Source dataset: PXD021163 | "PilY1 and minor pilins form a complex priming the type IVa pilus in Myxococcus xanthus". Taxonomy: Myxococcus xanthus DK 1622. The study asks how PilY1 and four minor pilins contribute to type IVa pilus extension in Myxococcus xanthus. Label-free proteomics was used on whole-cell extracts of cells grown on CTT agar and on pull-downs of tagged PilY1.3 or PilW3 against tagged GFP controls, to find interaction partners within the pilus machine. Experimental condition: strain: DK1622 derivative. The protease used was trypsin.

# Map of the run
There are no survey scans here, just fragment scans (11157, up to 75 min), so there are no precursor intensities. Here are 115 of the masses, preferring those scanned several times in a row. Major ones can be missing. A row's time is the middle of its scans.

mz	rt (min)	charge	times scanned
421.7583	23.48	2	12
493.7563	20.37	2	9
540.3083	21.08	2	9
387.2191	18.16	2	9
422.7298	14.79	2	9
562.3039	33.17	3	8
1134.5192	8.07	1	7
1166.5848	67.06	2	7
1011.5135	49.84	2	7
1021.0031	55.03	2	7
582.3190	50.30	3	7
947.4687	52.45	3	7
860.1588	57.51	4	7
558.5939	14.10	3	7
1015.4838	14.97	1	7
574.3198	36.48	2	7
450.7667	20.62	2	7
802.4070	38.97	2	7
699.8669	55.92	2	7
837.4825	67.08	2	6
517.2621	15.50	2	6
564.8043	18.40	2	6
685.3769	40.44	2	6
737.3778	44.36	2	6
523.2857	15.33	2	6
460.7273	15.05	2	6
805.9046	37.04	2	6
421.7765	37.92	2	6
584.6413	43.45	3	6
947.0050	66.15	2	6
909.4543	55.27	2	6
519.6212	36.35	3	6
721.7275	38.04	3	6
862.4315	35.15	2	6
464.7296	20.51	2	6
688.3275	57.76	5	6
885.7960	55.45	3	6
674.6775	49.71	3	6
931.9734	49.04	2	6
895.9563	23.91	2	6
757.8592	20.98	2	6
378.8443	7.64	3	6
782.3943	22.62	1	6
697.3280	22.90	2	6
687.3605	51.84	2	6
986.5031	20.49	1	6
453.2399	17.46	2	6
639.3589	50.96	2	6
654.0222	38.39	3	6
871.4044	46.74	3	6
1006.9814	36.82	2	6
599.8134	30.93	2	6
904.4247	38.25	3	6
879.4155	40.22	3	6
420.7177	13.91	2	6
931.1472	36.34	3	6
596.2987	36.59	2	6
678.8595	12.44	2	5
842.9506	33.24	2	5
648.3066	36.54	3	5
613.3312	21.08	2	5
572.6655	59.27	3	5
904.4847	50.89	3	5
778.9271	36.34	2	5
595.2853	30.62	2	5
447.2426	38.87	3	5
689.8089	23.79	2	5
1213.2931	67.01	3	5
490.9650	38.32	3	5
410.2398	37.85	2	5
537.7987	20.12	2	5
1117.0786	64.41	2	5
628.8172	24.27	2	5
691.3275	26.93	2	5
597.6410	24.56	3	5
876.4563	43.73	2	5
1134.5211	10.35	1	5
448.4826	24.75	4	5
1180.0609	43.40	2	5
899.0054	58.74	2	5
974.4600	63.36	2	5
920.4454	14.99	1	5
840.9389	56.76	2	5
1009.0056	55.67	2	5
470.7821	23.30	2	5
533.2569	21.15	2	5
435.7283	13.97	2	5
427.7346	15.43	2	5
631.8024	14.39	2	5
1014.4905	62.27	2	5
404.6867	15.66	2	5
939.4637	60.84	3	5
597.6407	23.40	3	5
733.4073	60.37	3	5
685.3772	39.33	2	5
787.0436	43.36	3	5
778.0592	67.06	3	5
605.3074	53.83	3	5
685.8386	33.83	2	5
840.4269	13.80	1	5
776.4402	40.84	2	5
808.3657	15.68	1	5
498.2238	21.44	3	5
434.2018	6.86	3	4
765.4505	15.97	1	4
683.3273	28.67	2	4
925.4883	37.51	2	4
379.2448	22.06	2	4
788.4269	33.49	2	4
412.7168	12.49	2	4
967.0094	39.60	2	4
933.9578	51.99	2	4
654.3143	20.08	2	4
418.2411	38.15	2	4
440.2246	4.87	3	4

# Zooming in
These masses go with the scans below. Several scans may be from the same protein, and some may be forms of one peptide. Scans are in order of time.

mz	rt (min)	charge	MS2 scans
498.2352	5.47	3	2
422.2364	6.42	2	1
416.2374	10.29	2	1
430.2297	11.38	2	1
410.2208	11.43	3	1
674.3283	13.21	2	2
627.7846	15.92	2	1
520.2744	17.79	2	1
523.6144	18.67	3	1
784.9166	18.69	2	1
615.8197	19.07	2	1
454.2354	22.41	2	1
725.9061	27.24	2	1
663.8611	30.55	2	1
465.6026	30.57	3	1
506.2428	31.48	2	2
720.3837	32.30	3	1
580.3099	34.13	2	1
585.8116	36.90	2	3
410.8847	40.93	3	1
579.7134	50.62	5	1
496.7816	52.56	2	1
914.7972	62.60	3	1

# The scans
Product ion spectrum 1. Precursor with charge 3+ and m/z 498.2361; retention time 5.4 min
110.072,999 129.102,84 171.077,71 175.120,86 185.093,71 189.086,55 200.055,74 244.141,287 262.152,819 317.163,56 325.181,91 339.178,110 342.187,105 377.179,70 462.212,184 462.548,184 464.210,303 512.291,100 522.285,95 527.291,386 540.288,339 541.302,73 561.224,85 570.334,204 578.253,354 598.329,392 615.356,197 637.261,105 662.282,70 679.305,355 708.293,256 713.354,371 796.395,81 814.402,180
Candidates:
1. LRDAAADTTNSDSR (99%)
From: Porin (MXAN_3553, Q1D6H7)
Fragment matches: [(175.120, "y1"), (262.152, "y2"), (377.179, "y3"), (464.210, "y4"), (578.253, "y5"), (679.305, "y6"), (527.291, "b5"), (598.329, "b6"), (713.354, "b7"), (814.402, "b8"), (244.141, "y2-H2O"), (561.224, "y5-NH3"), (662.282, "y6-NH3"), (796.395, "b8-H2O"), (570.334, "a6")]

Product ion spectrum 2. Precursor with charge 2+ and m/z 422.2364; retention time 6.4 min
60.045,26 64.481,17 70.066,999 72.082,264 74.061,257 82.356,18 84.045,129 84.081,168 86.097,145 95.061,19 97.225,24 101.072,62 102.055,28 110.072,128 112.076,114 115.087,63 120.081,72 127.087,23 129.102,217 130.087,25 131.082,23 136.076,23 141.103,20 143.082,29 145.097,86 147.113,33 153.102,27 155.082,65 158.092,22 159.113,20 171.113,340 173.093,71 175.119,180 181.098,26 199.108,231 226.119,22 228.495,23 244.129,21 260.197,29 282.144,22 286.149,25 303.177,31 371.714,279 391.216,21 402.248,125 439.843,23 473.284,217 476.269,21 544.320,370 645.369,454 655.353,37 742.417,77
Candidates:
1. TPTAAVQR (99%)
From: Chemotaxis MotB protein (MXAN_7037, Q1CWS3)
Fragment matches: [(175.119, "y1"), (303.177, "y2"), (402.248, "y3"), (473.284, "y4"), (544.320, "y5"), (645.369, "y6"), (742.417, "y7"), (371.714, "y7^2+"), (199.108, "b2"), (158.092, "y1-NH3"), (286.149, "y2-NH3"), (181.098, "b2-H2O"), (282.144, "b3-H2O"), (74.061, "a1"), (171.113, "a2"), (115.087, "int. AA-CO"), (143.082, "int. AA"), (145.097, "int. TA-CO"), (155.082, "int. TA-H2O"), (173.093, "int. TA"), (226.119, "int. TAA-H2O"), (244.129, "int. TAA"), (70.066, "Imm-P"), (72.082, "Imm-V"), (84.045, "Imm-Q-NH3"), (101.072, "Imm-Q")]

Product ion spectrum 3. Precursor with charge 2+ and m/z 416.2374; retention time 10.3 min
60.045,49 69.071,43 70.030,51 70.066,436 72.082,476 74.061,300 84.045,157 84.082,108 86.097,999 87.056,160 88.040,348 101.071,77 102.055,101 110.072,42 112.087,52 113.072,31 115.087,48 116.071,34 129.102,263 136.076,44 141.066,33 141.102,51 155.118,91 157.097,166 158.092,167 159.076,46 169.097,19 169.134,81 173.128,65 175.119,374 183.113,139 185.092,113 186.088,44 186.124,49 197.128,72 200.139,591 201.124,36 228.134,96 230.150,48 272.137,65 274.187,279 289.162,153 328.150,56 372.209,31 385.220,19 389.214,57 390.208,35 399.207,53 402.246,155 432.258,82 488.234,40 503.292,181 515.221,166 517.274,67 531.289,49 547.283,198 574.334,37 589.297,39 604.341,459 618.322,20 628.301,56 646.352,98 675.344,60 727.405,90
Candidates:
1. NLTTQVR (85%)
From: histidine kinase (MXAN_6735, Q1CXM1)
Fragment matches: [(175.119, "y1"), (274.187, "y2"), (402.246, "y3"), (503.292, "y4"), (604.341, "y5"), (228.134, "b2"), (158.092, "y1-NH3"), (385.220, "y3-NH3"), (87.056, "a1"), (200.139, "a2"), (72.082, "Imm-V"), (74.061, "Imm-T"), (84.045, "Imm-Q-NH3"), (86.097, "Imm-L/I"), (101.071, "Imm-Q"), (112.087, "Imm-R-NH3")]

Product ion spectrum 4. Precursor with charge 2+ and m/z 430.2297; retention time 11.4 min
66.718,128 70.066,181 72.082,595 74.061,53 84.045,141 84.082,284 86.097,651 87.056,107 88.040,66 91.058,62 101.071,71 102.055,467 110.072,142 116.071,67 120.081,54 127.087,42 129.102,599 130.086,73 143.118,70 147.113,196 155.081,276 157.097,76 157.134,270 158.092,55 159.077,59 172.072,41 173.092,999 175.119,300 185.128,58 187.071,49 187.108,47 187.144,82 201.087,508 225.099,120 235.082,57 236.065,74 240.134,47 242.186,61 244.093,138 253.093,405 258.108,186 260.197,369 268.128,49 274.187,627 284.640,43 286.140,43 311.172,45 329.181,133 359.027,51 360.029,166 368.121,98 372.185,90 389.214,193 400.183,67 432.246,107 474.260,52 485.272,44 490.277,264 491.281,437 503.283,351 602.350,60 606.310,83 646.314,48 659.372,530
Candidates:
1. AEGVAGDIK (99%)
From: Prepilin-type N-terminal cleavage/methylation domain protein (MXAN_1367, Q1DCJ9)
Fragment matches: [(147.113, "y1"), (260.197, "y2"), (432.246, "y4"), (503.283, "y5"), (602.350, "y6"), (659.372, "y7"), (201.087, "b2"), (258.108, "b3"), (129.102, "y1-H2O"), (130.086, "y1-NH3"), (242.186, "y2-H2O"), (485.272, "y5-H2O"), (173.092, "a2"), (244.093, "int. AGD"), (268.128, "int. EGV-H2O"), (286.140, "int. EGV"), (72.082, "Imm-V"), (84.045, "Imm-E-H2O"), (84.082, "Imm-K-NH3"), (86.097, "Imm-L/I"), (88.040, "Imm-D"), (102.055, "Imm-E")]

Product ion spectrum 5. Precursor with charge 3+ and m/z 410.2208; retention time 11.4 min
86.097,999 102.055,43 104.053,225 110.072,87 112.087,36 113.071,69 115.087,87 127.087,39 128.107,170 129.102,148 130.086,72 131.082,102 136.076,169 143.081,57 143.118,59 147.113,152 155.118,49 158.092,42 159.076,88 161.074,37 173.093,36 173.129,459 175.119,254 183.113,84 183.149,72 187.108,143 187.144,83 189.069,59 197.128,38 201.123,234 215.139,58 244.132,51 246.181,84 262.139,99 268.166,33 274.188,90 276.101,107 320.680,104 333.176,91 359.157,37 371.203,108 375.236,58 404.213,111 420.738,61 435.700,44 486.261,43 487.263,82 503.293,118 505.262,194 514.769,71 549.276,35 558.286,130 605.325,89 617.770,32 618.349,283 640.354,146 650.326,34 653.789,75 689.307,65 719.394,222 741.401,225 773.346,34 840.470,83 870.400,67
Candidates:
1. LSGMVTHQTVR (99%)
From: Outer membrane protein beta-barrel domain-containing protein (MXAN_3667, Q1D669)
Fragment matches: [(175.119, "y1"), (274.188, "y2"), (375.236, "y3"), (503.293, "y4"), (640.354, "y5"), (320.680, "y5^2+"), (741.401, "y6"), (371.203, "y6^2+"), (840.470, "y7"), (420.738, "y7^2+"), (486.261, "y8^2+"), (514.769, "y9^2+"), (558.286, "y10^2+"), (201.123, "b2"), (158.092, "y1-NH3"), (549.276, "y10-H2O^2+"), (183.113, "b2-H2O"), (173.129, "a2"), (404.213, "precursor-H2O^3+"), (161.074, "int. GM-CO"), (189.069, "int. GM"), (276.101, "int. SGM"), (86.097, "Imm-L/I"), (104.053, "Imm-M"), (110.072, "Imm-H"), (112.087, "Imm-R-NH3")]

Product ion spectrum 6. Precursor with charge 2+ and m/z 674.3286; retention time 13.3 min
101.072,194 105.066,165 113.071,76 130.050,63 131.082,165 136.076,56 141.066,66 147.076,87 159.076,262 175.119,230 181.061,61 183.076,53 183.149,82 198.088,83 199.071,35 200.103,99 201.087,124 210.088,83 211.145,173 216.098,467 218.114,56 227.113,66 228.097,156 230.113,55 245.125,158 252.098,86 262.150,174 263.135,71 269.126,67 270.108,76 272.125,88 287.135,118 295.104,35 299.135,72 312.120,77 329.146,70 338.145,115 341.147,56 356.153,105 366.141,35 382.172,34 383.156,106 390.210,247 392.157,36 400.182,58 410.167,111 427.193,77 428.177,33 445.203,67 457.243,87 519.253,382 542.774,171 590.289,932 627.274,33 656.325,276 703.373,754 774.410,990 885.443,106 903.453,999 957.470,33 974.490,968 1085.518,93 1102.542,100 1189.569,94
Candidates:
1. GTSQAEALAEQSR (99%)
From: Chemotaxis MotB protein (MXAN_7037, Q1CWS3)
Fragment matches: [(175.119, "y1"), (262.150, "y2"), (390.210, "y3"), (519.253, "y4"), (590.289, "y5"), (703.373, "y6"), (774.410, "y7"), (903.453, "y8"), (974.490, "y9"), (1102.542, "y10"), (159.076, "b2"), (445.203, "b5"), (245.125, "y2-NH3"), (885.443, "y8-H2O"), (957.470, "y9-NH3"), (1085.518, "y10-NH3"), (542.774, "y10-H2O^2+"), (141.066, "b2-H2O"), (228.097, "b3-H2O"), (356.153, "b4-H2O"), (427.193, "b5-H2O"), (428.177, "b5-NH3"), (627.274, "b7-H2O"), (131.082, "a2"), (218.114, "a3"), (183.076, "int. AE-H2O"), (198.088, "int. SQ-H2O"), (200.103, "int. QA"), (201.087, "int. AE"), (216.098, "int. SQ"), (269.126, "int. SQA-H2O"), (272.125, "int. AEA"), (287.135, "int. SQA"), (329.146, "int. QAE"), (400.182, "int. QAEA"), (101.072, "Imm-Q")]

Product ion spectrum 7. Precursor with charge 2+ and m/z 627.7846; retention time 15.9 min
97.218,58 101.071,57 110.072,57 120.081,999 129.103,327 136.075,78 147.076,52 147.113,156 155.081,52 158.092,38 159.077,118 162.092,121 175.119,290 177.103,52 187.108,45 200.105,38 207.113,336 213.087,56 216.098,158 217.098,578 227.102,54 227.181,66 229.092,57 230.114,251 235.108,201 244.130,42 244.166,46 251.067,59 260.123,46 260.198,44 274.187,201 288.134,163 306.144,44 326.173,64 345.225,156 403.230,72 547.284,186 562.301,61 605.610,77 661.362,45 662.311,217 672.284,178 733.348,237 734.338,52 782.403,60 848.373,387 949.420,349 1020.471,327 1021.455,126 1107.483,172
Candidates:
1. FSATDADSDAVR (99%)
From: Ig-like domain-containing protein (MXAN_4439, Q1D413)
Fragment matches: [(175.119, "y1"), (274.187, "y2"), (345.225, "y3"), (547.284, "y5"), (662.311, "y6"), (733.348, "y7"), (848.373, "y8"), (949.420, "y9"), (1107.483, "y11"), (235.108, "b2"), (306.144, "b3"), (158.092, "y1-NH3"), (217.098, "b2-H2O"), (288.134, "b3-H2O"), (207.113, "a2"), (159.077, "int. SA"), (260.123, "int. SAT"), (120.081, "Imm-F")]

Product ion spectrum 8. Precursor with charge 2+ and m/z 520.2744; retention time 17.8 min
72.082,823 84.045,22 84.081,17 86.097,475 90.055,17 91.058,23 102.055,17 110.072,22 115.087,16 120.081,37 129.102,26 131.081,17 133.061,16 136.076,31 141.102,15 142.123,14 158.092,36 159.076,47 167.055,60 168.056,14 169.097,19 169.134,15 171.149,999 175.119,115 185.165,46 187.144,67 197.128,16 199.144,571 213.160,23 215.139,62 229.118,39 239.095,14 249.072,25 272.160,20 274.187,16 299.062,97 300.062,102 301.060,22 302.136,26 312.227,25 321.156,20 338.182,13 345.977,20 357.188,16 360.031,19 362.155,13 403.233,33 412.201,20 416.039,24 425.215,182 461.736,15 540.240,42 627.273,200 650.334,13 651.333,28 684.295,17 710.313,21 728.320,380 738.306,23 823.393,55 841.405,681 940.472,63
Candidates:
1. VVLTSDSYR (99%)
From: Serine acetyltransferase (MXAN_7449, Q1CVL9)
Fragment matches: [(175.119, "y1"), (338.182, "y2"), (425.215, "y3"), (540.240, "y4"), (627.273, "y5"), (728.320, "y6"), (841.405, "y7"), (940.472, "y8"), (199.144, "b2"), (312.227, "b3"), (158.092, "y1-NH3"), (321.156, "y2-NH3"), (710.313, "y6-H2O"), (823.393, "y7-H2O"), (412.201, "y7-H2O^2+"), (461.736, "y8-H2O^2+"), (171.149, "a2"), (185.165, "int. VL-CO"), (187.144, "int. LT-CO"), (197.128, "int. LT-H2O"), (213.160, "int. VL"), (215.139, "int. LT"), (72.082, "Imm-V"), (86.097, "Imm-L/I"), (136.076, "Imm-Y")]

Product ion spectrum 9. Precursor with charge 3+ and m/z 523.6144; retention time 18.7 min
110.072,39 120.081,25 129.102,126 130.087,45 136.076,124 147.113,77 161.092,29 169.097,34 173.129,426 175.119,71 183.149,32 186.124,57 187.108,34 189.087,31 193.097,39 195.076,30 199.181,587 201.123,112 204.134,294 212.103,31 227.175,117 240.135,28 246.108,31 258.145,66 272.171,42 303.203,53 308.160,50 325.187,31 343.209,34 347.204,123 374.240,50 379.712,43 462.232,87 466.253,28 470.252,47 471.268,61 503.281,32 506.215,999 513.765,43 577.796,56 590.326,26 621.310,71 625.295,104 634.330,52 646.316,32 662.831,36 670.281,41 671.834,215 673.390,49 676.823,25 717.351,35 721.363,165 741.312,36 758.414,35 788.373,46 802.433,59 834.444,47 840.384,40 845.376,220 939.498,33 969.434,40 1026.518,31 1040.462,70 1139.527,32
Candidates:
1. LITSGASHEAVEAVGK (99%)
From: Encapsulin nanocompartment cargo protein EncC (encC, Q1D3Y8)
Fragment matches: [(147.113, "y1"), (204.134, "y2"), (303.203, "y3"), (374.240, "y4"), (503.281, "y5"), (673.390, "y7"), (802.433, "y8"), (939.498, "y9"), (470.252, "y9^2+"), (1026.518, "y10"), (513.765, "y10^2+"), (577.796, "y12^2+"), (621.310, "y13^2+"), (671.834, "y14^2+"), (227.175, "b2"), (129.102, "y1-H2O"), (130.087, "y1-NH3"), (186.124, "y2-H2O"), (187.108, "y2-NH3"), (662.831, "y14-H2O^2+"), (199.181, "a2"), (246.108, "int. TSG"), (110.072, "Imm-H")]
Apparently also in the isolation window: NPLSYQAPR [z=2] - y1 175.119, b2 212.103, y2 272.171, b3 325.187, y3 343.209, y4 471.268, y5 634.330, y6 721.363, y7 834.444

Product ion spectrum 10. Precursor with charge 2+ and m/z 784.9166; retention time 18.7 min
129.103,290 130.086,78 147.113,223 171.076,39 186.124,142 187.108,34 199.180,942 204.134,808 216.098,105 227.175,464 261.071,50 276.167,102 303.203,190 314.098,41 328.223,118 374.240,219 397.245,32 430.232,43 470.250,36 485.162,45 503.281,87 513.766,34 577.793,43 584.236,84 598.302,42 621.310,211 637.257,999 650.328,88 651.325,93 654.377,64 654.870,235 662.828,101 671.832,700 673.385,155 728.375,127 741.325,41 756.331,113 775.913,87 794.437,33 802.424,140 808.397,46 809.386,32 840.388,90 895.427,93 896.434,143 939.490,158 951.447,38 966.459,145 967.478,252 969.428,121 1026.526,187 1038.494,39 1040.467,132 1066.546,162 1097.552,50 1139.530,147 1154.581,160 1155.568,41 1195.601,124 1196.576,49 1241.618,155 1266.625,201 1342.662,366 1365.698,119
Same neutral mass as scan 9, at another charge and at about the same time. The peaks in common include that scan's y8, y9, y9^2+, y10, y10^2+, y12^2+, y13^2+ and y14^2+.
Candidates:
1. LITSGASHEAVEAVGK (99%)
From: Encapsulin nanocompartment cargo protein EncC (encC, Q1D3Y8)
Fragment matches: [(147.113, "y1"), (204.134, "y2"), (303.203, "y3"), (374.240, "y4"), (503.281, "y5"), (673.385, "y7"), (802.424, "y8"), (939.490, "y9"), (470.250, "y9^2+"), (1026.526, "y10"), (513.766, "y10^2+"), (1097.552, "y11"), (1154.581, "y12"), (577.793, "y12^2+"), (1241.618, "y13"), (621.310, "y13^2+"), (1342.662, "y14"), (671.832, "y14^2+"), (728.375, "y15^2+"), (227.175, "b2"), (328.223, "b3"), (896.434, "b9"), (967.478, "b10"), (1066.546, "b11"), (1195.601, "b12"), (598.302, "b12^2+"), (1266.625, "b13"), (1365.698, "b14"), (129.103, "y1-H2O"), (130.086, "y1-NH3"), (186.124, "y2-H2O"), (187.108, "y2-NH3"), (662.828, "y14-H2O^2+"), (397.245, "b4-H2O"), (199.180, "a2"), (775.913, "precursor-H2O^2+"), (216.098, "int. SGA")]

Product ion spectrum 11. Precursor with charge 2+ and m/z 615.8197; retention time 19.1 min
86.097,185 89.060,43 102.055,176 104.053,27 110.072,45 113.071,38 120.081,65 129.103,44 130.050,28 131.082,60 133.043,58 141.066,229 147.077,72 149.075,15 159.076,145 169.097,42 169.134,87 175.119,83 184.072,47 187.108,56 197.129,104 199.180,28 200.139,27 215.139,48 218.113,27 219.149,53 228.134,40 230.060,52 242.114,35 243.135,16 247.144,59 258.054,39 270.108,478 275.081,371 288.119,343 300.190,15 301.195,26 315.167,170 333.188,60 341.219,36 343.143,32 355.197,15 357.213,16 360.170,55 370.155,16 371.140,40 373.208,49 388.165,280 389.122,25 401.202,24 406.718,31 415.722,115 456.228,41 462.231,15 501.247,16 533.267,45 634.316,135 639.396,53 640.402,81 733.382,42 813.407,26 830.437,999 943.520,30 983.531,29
Candidates:
1. GTEIPVTAEGTR (99%)
From: Outer membrane protein beta-barrel domain-containing protein (MXAN_3667, Q1D669)
Fragment matches: [(175.119, "y1"), (333.188, "y3"), (462.231, "y4"), (533.267, "y5"), (634.316, "y6"), (733.382, "y7"), (830.437, "y8"), (415.722, "y8^2+"), (943.520, "y9"), (159.076, "b2"), (288.119, "b3"), (401.202, "b4"), (813.407, "y8-NH3"), (406.718, "y8-H2O^2+"), (141.066, "b2-H2O"), (270.108, "b3-H2O"), (131.082, "a2"), (373.208, "a4"), (169.134, "int. PV-CO"), (197.129, "int. PV"), (215.139, "int. EI-CO"), (243.135, "int. EI"), (86.097, "Imm-L/I"), (102.055, "Imm-E")]

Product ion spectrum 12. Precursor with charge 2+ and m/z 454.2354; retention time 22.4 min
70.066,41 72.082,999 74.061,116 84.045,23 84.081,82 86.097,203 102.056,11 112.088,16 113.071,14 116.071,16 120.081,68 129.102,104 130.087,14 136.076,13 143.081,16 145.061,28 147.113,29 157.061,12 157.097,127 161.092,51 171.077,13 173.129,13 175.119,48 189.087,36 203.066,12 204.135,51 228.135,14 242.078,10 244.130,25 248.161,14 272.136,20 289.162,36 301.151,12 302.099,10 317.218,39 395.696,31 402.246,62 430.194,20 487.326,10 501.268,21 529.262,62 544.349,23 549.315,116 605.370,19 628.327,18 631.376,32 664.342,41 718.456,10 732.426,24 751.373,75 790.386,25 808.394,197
Candidates:
1. VGSDFLNR (99%)
From: Prepilin-type N-terminal cleavage/methylation domain protein (MXAN_1367, Q1DCJ9)
Fragment matches: [(175.119, "y1"), (289.162, "y2"), (402.246, "y3"), (549.315, "y4"), (664.342, "y5"), (751.373, "y6"), (808.394, "y7"), (157.097, "b2"), (244.130, "b3"), (272.136, "y2-NH3"), (790.386, "y7-H2O"), (395.696, "y7-H2O^2+"), (129.102, "a2"), (145.061, "int. GS"), (203.066, "int. SD"), (228.135, "int. LN"), (72.082, "Imm-V"), (86.097, "Imm-L/I"), (112.088, "Imm-R-NH3"), (120.081, "Imm-F")]
Apparently also in the isolation window: KGDEVVTSGGILGK [z=3] - y1 147.113, y2 204.135, b3 301.151, y3 317.218, b4 430.194, y5 487.326, b5 529.262, y6 544.349, b6 628.327, y7 631.376, y8 732.426

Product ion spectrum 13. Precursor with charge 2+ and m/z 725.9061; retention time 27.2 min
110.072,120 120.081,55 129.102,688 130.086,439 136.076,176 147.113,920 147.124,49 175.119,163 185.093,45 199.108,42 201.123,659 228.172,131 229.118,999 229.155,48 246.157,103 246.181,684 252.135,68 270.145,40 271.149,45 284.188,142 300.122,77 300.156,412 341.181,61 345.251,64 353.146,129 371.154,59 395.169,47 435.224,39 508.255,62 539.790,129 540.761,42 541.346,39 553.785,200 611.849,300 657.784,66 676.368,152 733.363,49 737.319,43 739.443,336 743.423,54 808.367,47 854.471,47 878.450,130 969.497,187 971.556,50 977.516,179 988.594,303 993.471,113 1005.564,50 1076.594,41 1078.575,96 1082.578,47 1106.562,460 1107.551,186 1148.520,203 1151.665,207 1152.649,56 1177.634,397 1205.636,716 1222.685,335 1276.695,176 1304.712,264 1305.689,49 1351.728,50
Candidates:
1. VEAYGGRPYLVVK (99%)
From: Prepilin-type N-terminal cleavage/methylation domain protein (MXAN_1367, Q1DCJ9)
Fragment matches: [(147.113, "y1"), (246.181, "y2"), (345.251, "y3"), (988.594, "y9"), (1151.665, "y10"), (1222.685, "y11"), (611.849, "y11^2+"), (1351.728, "y12"), (676.368, "y12^2+"), (229.118, "b2"), (300.156, "b3"), (733.363, "b7"), (993.471, "b9"), (1106.562, "b10"), (553.785, "b10^2+"), (1205.636, "b11"), (1304.712, "b12"), (129.102, "y1-H2O"), (130.086, "y1-NH3"), (228.172, "y2-H2O"), (229.155, "y2-NH3"), (971.556, "y9-NH3"), (201.123, "a2"), (1078.575, "a10"), (1177.634, "a11"), (271.149, "int. GGR"), (136.076, "Imm-Y")]

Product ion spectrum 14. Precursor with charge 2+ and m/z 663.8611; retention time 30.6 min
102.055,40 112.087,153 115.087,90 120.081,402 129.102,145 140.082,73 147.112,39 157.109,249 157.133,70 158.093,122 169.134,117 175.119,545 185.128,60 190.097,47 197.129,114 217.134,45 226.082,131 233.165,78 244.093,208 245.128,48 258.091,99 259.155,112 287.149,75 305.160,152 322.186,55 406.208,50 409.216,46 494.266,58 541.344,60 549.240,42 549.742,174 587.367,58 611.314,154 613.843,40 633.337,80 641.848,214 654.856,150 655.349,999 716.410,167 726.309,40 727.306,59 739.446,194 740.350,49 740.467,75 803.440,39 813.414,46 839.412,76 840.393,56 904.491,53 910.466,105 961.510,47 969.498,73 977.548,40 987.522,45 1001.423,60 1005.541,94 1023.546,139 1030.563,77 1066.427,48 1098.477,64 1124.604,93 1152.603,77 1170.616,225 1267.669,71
Candidates:
1. RFLAVESTTFR (99%)
From: Porin (MXAN_3553, Q1D6H7)
Fragment matches: [(175.119, "y1"), (322.186, "y2"), (611.314, "y5"), (740.350, "y6"), (910.466, "y8"), (1023.546, "y9"), (1170.616, "y10"), (587.367, "b5"), (716.410, "b6"), (803.440, "b7"), (904.491, "b8"), (1005.541, "b9"), (1152.603, "b10"), (157.109, "y1-H2O"), (158.093, "y1-NH3"), (305.160, "y2-NH3"), (406.208, "y3-NH3"), (287.149, "b2-NH3"), (987.522, "b9-H2O"), (494.266, "b9-H2O^2+"), (1124.604, "a10"), (654.856, "precursor-H2O^2+"), (655.349, "precursor-NH3^2+"), (157.133, "int. LA-CO"), (185.128, "int. LA"), (102.055, "Imm-E"), (112.087, "Imm-R-NH3"), (120.081, "Imm-F")]

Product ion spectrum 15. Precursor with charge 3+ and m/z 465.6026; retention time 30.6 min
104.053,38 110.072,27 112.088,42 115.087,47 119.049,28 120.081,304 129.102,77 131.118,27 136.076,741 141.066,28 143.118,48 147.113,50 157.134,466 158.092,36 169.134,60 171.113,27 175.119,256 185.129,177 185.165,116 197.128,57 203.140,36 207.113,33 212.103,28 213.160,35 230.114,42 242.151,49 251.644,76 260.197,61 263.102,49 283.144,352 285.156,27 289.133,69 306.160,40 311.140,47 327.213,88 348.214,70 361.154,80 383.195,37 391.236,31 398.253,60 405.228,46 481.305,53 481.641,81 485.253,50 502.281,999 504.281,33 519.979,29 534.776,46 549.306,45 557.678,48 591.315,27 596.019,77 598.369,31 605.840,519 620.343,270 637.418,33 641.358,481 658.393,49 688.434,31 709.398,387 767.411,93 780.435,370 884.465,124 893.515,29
Candidates:
1. LAGLRPVADPVMR (99%)
From: Hydrolase, alpha/beta fold family (MXAN_7232, Q1CW78)
Fragment matches: [(175.119, "y1"), (306.160, "y2"), (405.228, "y3"), (502.281, "y4"), (251.644, "y4^2+"), (884.465, "y8"), (605.840, "y11^2+"), (641.358, "y12^2+"), (185.129, "b2"), (242.151, "b3"), (893.515, "b9"), (158.092, "y1-NH3"), (289.133, "y2-NH3"), (485.253, "y4-NH3"), (157.134, "a2"), (143.118, "int. GL-CO"), (169.134, "int. PV-CO"), (171.113, "int. GL"), (197.128, "int. PV"), (327.213, "int. GLR"), (383.195, "int. PVAD"), (398.253, "int. AGLR"), (104.053, "Imm-M"), (112.088, "Imm-R-NH3")]
Apparently also in the isolation window: YFASAMIK [z=2] - y1 147.113, y2 260.197, b2 311.140, y3 391.236, y5 549.306, y6 620.343, y7 767.411

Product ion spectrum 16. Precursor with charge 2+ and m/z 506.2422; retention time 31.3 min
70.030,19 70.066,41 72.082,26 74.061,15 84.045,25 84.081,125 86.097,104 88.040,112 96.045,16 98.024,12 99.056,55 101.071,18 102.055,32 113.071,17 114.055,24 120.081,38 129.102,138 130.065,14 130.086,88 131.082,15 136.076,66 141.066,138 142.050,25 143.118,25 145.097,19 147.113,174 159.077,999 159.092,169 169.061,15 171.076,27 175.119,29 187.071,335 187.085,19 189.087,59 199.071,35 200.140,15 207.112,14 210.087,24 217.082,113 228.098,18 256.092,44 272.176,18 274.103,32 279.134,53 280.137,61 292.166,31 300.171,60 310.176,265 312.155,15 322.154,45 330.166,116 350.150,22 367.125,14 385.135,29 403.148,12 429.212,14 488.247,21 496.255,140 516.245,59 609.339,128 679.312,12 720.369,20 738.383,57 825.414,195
Candidates:
1. DASELWYK (99%)
From: Porin (MXAN_3553, Q1D6H7)
Fragment matches: [(147.113, "y1"), (310.176, "y2"), (496.255, "y3"), (609.339, "y4"), (738.383, "y5"), (825.414, "y6"), (187.071, "b2"), (274.103, "b3"), (403.148, "b4"), (129.102, "y1-H2O"), (130.086, "y1-NH3"), (292.166, "y2-H2O"), (720.369, "y5-H2O"), (169.061, "b2-H2O"), (256.092, "b3-H2O"), (385.135, "b4-H2O"), (88.040, "a1"), (159.077, "a2"), (189.087, "int. SE-CO"), (199.071, "int. SE-H2O"), (217.082, "int. SE"), (272.176, "int. LW-CO"), (300.171, "int. LW"), (312.155, "int. SEL-H2O"), (322.154, "int. WY-CO"), (330.166, "int. SEL"), (350.150, "int. WY"), (429.212, "int. ELW"), (516.245, "int. SELW"), (84.045, "Imm-E-H2O"), (84.081, "Imm-K-NH3"), (86.097, "Imm-L/I"), (102.055, "Imm-E"), (136.076, "Imm-Y"), (159.092, "Imm-W")]

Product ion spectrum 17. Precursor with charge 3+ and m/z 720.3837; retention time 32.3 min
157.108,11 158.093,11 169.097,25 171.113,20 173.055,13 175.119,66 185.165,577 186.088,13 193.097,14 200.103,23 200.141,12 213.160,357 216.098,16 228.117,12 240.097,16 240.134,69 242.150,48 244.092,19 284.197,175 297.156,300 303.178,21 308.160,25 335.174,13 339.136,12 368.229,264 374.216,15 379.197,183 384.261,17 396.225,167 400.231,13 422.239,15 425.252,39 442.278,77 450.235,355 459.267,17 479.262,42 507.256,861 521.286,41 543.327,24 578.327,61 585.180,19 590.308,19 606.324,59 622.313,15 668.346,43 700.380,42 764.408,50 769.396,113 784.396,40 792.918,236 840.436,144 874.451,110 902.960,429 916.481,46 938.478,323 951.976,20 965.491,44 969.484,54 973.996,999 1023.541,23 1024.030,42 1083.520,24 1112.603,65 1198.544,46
Candidates:
1. LVAAGYGQMRPVSTNATPLGR (99%)
From: Chemotaxis MotB protein (MXAN_7037, Q1CWS3)
Fragment matches: [(175.119, "y1"), (442.278, "y4"), (543.327, "y5"), (916.481, "y9"), (1112.603, "y11"), (700.380, "y13^2+"), (764.408, "y14^2+"), (792.918, "y15^2+"), (874.451, "y16^2+"), (902.960, "y17^2+"), (938.478, "y18^2+"), (973.996, "y19^2+"), (1023.541, "y20^2+"), (213.160, "b2"), (284.197, "b3"), (157.108, "y1-H2O"), (158.093, "y1-NH3"), (425.252, "y4-NH3"), (450.235, "y9-NH3^2+"), (784.396, "y15-NH3^2+"), (965.491, "y19-NH3^2+"), (185.165, "a2"), (171.113, "int. VA"), (186.088, "int. GQ"), (200.103, "int. AAG"), (216.098, "int. TN"), (242.150, "int. VAA")]

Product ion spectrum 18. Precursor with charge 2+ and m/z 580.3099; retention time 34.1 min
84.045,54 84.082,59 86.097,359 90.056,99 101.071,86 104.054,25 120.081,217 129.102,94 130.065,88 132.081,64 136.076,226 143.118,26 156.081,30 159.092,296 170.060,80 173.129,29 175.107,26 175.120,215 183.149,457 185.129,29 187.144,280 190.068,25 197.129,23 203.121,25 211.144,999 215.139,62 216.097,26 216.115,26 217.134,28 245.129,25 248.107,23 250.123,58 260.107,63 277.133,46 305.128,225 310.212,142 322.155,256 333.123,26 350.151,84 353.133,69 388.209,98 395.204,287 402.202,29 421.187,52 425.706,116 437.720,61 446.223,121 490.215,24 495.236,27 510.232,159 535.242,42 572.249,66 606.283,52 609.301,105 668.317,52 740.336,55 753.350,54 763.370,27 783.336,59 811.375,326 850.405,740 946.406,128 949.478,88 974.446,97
Candidates:
1. PLVPFASGSER (99%)
From: Ig-like domain-containing protein (MXAN_4439, Q1D413)
Fragment matches: [(175.120, "y1"), (535.242, "y5"), (606.283, "y6"), (753.350, "y7"), (850.405, "y8"), (425.706, "y8^2+"), (949.478, "y9"), (211.144, "b2"), (310.212, "b3"), (183.149, "a2"), (197.129, "int. VP"), (216.097, "int. ASG"), (217.134, "int. PF-CO"), (245.129, "int. PF"), (84.045, "Imm-E-H2O"), (86.097, "Imm-L/I"), (120.081, "Imm-F")]

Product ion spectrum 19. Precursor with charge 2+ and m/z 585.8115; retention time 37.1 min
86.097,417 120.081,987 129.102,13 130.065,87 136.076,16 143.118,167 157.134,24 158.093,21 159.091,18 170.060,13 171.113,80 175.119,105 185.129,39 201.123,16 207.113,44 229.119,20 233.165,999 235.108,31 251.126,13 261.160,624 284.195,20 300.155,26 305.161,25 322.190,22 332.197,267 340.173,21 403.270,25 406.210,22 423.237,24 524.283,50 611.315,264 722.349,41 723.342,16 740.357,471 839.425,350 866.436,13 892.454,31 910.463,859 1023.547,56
Compared with scan 14, the neutral mass is about 156.10 Da lighter. The peaks in common include that scan's y1, y2, y5, y6, y8 and y9.
Candidates:
1. FLAVESTTFR (99%)
From: Porin (MXAN_3553, Q1D6H7)
Fragment matches: [(175.119, "y1"), (322.190, "y2"), (423.237, "y3"), (524.283, "y4"), (611.315, "y5"), (740.357, "y6"), (839.425, "y7"), (910.463, "y8"), (1023.547, "y9"), (261.160, "b2"), (332.197, "b3"), (158.093, "y1-NH3"), (305.161, "y2-NH3"), (406.210, "y3-NH3"), (722.349, "y6-H2O"), (892.454, "y8-H2O"), (233.165, "a2"), (143.118, "int. AV-CO"), (157.134, "int. LA-CO"), (171.113, "int. AV"), (185.129, "int. LA"), (201.123, "int. VE-CO"), (229.119, "int. VE"), (284.195, "int. LAV"), (300.155, "int. AVE"), (86.097, "Imm-L/I"), (120.081, "Imm-F")]

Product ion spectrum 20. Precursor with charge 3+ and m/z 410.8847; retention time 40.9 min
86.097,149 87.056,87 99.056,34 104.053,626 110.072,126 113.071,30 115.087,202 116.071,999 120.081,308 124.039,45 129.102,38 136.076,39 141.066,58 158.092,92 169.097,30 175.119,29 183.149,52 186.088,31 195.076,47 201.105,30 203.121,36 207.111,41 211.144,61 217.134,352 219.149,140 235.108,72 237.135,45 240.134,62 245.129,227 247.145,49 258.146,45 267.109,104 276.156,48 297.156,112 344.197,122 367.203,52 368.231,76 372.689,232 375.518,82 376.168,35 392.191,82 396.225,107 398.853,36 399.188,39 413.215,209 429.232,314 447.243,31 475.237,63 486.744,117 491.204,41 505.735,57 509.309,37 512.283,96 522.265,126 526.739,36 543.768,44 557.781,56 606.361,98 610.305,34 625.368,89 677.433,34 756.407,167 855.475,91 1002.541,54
Candidates:
1. MPFVMLVHEK (99%)
From: Prepilin-type N-terminal cleavage/methylation domain protein (MXAN_1367, Q1DCJ9)
Fragment matches: [(276.156, "y2"), (413.215, "y3"), (207.111, "y3^2+"), (512.283, "y4"), (625.368, "y5"), (756.407, "y6"), (855.475, "y7"), (1002.541, "y8"), (367.203, "y9^3+"), (376.168, "b3"), (475.237, "b4"), (129.102, "y1-H2O"), (258.146, "y2-H2O"), (201.105, "a2"), (447.243, "a4"), (344.197, "int. PFV"), (86.097, "Imm-L/I"), (104.053, "Imm-M"), (110.072, "Imm-H"), (120.081, "Imm-F")]

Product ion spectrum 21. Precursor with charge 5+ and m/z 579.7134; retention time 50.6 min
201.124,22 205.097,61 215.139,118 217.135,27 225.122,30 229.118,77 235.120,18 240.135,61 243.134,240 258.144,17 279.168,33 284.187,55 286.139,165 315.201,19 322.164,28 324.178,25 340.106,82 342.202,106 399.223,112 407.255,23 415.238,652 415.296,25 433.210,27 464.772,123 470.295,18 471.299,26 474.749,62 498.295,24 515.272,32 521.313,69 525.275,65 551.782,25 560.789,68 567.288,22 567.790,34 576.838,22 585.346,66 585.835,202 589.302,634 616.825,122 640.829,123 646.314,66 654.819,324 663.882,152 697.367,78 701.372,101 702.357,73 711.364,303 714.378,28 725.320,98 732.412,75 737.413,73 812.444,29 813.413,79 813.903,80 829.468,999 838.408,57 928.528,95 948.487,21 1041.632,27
Candidates:
1. KETGINAPHTAGMLFGVELVPFNRPAK (99%)
From: Porin (MXAN_3553, Q1D6H7)
Fragment matches: [(315.201, "y3"), (471.299, "y4"), (585.346, "y5"), (732.412, "y6"), (829.468, "y7"), (415.238, "y7^2+"), (928.528, "y8"), (464.772, "y8^2+"), (1041.632, "y9"), (521.313, "y9^2+"), (585.835, "y10^2+"), (663.882, "y12^2+"), (737.413, "y13^2+"), (258.144, "b2"), (714.378, "b7"), (948.487, "b9"), (474.749, "b9^2+"), (525.275, "b10^2+"), (560.789, "b11^2+"), (589.302, "b12^2+"), (654.819, "b13^2+"), (711.364, "b14^2+"), (813.413, "b16^2+"), (201.124, "y2-NH3"), (812.444, "y7-NH3"), (576.838, "y10-H2O^2+"), (240.135, "b2-H2O"), (551.782, "b11-H2O^2+"), (646.314, "b13-NH3^2+"), (702.357, "b14-H2O^2+"), (205.097, "int. FG"), (215.139, "int. EL-CO"), (225.122, "int. EL-H2O"), (229.118, "int. VE"), (235.120, "int. PH"), (243.134, "int. EL"), (286.139, "int. GVE"), (342.202, "int. VEL"), (399.223, "int. GVEL"), (433.210, "int. FGVE"), (515.272, "int. PFNR")]

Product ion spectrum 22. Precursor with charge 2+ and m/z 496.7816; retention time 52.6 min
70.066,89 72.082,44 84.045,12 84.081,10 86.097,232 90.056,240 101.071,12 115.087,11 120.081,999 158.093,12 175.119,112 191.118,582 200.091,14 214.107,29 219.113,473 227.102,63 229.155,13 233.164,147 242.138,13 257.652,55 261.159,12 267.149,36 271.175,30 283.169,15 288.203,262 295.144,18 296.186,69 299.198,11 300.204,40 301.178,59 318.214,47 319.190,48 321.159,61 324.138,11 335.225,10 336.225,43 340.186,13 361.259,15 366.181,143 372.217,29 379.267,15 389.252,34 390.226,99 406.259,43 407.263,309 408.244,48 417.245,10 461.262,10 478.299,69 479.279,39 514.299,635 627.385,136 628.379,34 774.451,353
Candidates:
1. AFFIPELR (99%)
From: Prepilin-type N-terminal cleavage/methylation domain protein (MXAN_1367, Q1DCJ9)
Fragment matches: [(175.119, "y1"), (288.203, "y2"), (417.245, "y3"), (514.299, "y4"), (257.652, "y4^2+"), (627.385, "y5"), (774.451, "y6"), (461.262, "y7^2+"), (219.113, "b2"), (366.181, "b3"), (158.093, "y1-NH3"), (271.175, "y2-NH3"), (191.118, "a2"), (227.102, "int. PE"), (233.164, "int. FI-CO"), (261.159, "int. FI"), (267.149, "int. FF-CO"), (295.144, "int. FF"), (340.186, "int. IPE"), (70.066, "Imm-P"), (84.045, "Imm-E-H2O"), (86.097, "Imm-L/I"), (120.081, "Imm-F")]

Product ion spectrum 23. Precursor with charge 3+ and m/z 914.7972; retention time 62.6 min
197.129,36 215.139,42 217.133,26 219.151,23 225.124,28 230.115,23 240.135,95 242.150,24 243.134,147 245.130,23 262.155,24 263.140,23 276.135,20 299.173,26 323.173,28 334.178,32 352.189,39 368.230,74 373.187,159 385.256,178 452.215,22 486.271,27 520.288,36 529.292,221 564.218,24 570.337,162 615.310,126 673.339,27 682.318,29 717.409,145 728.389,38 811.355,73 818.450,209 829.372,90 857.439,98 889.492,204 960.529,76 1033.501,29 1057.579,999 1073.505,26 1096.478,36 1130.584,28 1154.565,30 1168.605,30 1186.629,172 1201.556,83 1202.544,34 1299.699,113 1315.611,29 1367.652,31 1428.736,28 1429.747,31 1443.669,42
Candidates:
1. GQLDGTGAEPFQLELEPAATFGQPLR (99%)
From: Prepilin-type N-terminal cleavage/methylation domain protein (MXAN_1367, Q1DCJ9)
Fragment matches: [(385.256, "y3"), (570.337, "y5"), (717.409, "y6"), (818.450, "y7"), (889.492, "y8"), (960.529, "y9"), (1057.579, "y10"), (529.292, "y10^2+"), (1186.629, "y11"), (1299.699, "y12"), (1428.736, "y13"), (299.173, "b3"), (829.372, "b9"), (1073.505, "b11"), (1201.556, "b12"), (1443.669, "b14"), (368.230, "y3-NH3"), (520.288, "y10-H2O^2+"), (1168.605, "y11-H2O"), (682.318, "b8-H2O"), (811.355, "b9-H2O"), (215.139, "int. LE-CO"), (217.133, "int. PF-CO"), (225.124, "int. LE-H2O"), (230.115, "int. TGA"), (240.135, "int. PAA"), (242.150, "int. QL"), (243.134, "int. LE"), (245.130, "int. PF"), (276.135, "int. FQ"), (373.187, "int. PFQ"), (486.271, "int. PFQL"), (1429.747, "y13 isotope")]

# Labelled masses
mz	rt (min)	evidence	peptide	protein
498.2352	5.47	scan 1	LRDAAADTTNSDSR	Porin (Q1D6H7)
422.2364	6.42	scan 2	TPTAAVQR	Chemotaxis MotB protein (Q1CWS3)
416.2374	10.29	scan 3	NLTTQVR	histidine kinase (Q1CXM1)
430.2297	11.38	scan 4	AEGVAGDIK	Prepilin-type N-terminal cleavage/methylation domain protein (Q1DCJ9)
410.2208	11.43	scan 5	LSGMVTHQTVR	Outer membrane protein beta-barrel domain-containing protein (Q1D669)
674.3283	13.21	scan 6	GTSQAEALAEQSR	Chemotaxis MotB protein (Q1CWS3)
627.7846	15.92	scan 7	FSATDADSDAVR	Ig-like domain-containing protein (Q1D413)
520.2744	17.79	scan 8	VVLTSDSYR	Serine acetyltransferase (Q1CVL9)
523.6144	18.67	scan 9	LITSGASHEAVEAVGK	encC
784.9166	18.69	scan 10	LITSGASHEAVEAVGK	encC
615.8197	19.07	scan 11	GTEIPVTAEGTR	Outer membrane protein beta-barrel domain-containing protein (Q1D669)
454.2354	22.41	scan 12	VGSDFLNR	Prepilin-type N-terminal cleavage/methylation domain protein (Q1DCJ9)
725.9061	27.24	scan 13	VEAYGGRPYLVVK	Prepilin-type N-terminal cleavage/methylation domain protein (Q1DCJ9)
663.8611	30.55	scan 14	RFLAVESTTFR	Porin (Q1D6H7)
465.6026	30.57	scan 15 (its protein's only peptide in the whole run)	LAGLRPVADPVMR	Hydrolase, alpha/beta fold family (Q1CW78) (rests on one peptide)
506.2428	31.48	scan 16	DASELWYK	Porin (Q1D6H7)
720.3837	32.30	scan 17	LVAAGYGQMRPVSTNATPLGR	Chemotaxis MotB protein (Q1CWS3)
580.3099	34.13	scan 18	PLVPFASGSER	Ig-like domain-containing protein (Q1D413)
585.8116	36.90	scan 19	FLAVESTTFR	Porin (Q1D6H7)
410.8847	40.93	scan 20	MPFVMLVHEK	Prepilin-type N-terminal cleavage/methylation domain protein (Q1DCJ9)
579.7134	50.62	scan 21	KETGINAPHTAGMLFGVELVPFNRPAK	Porin (Q1D6H7)
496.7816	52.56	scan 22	AFFIPELR	Prepilin-type N-terminal cleavage/methylation domain protein (Q1DCJ9)
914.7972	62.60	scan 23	GQLDGTGAEPFQLELEPAATFGQPLR	Prepilin-type N-terminal cleavage/methylation domain protein (Q1DCJ9)

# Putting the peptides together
- Scans 1, 14, 16, 19 and 21: 5 peptides of Porin (MXAN_3553, Q1D6H7). These scans cover residues 70-77, 197-210, 278-304 and 412-422 of its 431 residues.
- Scans 2, 6 and 17: 3 peptides of Chemotaxis MotB protein (MXAN_7037, Q1CWS3). These scans cover residues 39-51, 230-250 and 269-276 of its 295 residues.
- Scans 4, 12, 13, 20, 22 and 23: 6 peptides of Prepilin-type N-terminal cleavage/methylation domain protein (MXAN_1367, Q1DCJ9). These scans cover residues 57-64, 122-147, 203-212, 216-228 and 374-390 of its 395 residues.
- Scans 5 and 11: 2 peptides of Outer membrane protein beta-barrel domain-containing protein (MXAN_3667, Q1D669). These scans cover residues 165-187 of its 265 residues.
- Scans 7 and 18: 2 peptides of Ig-like domain-containing protein (MXAN_4439, Q1D413). These scans cover residues 377-388 and 561-571 of its 1031 residues.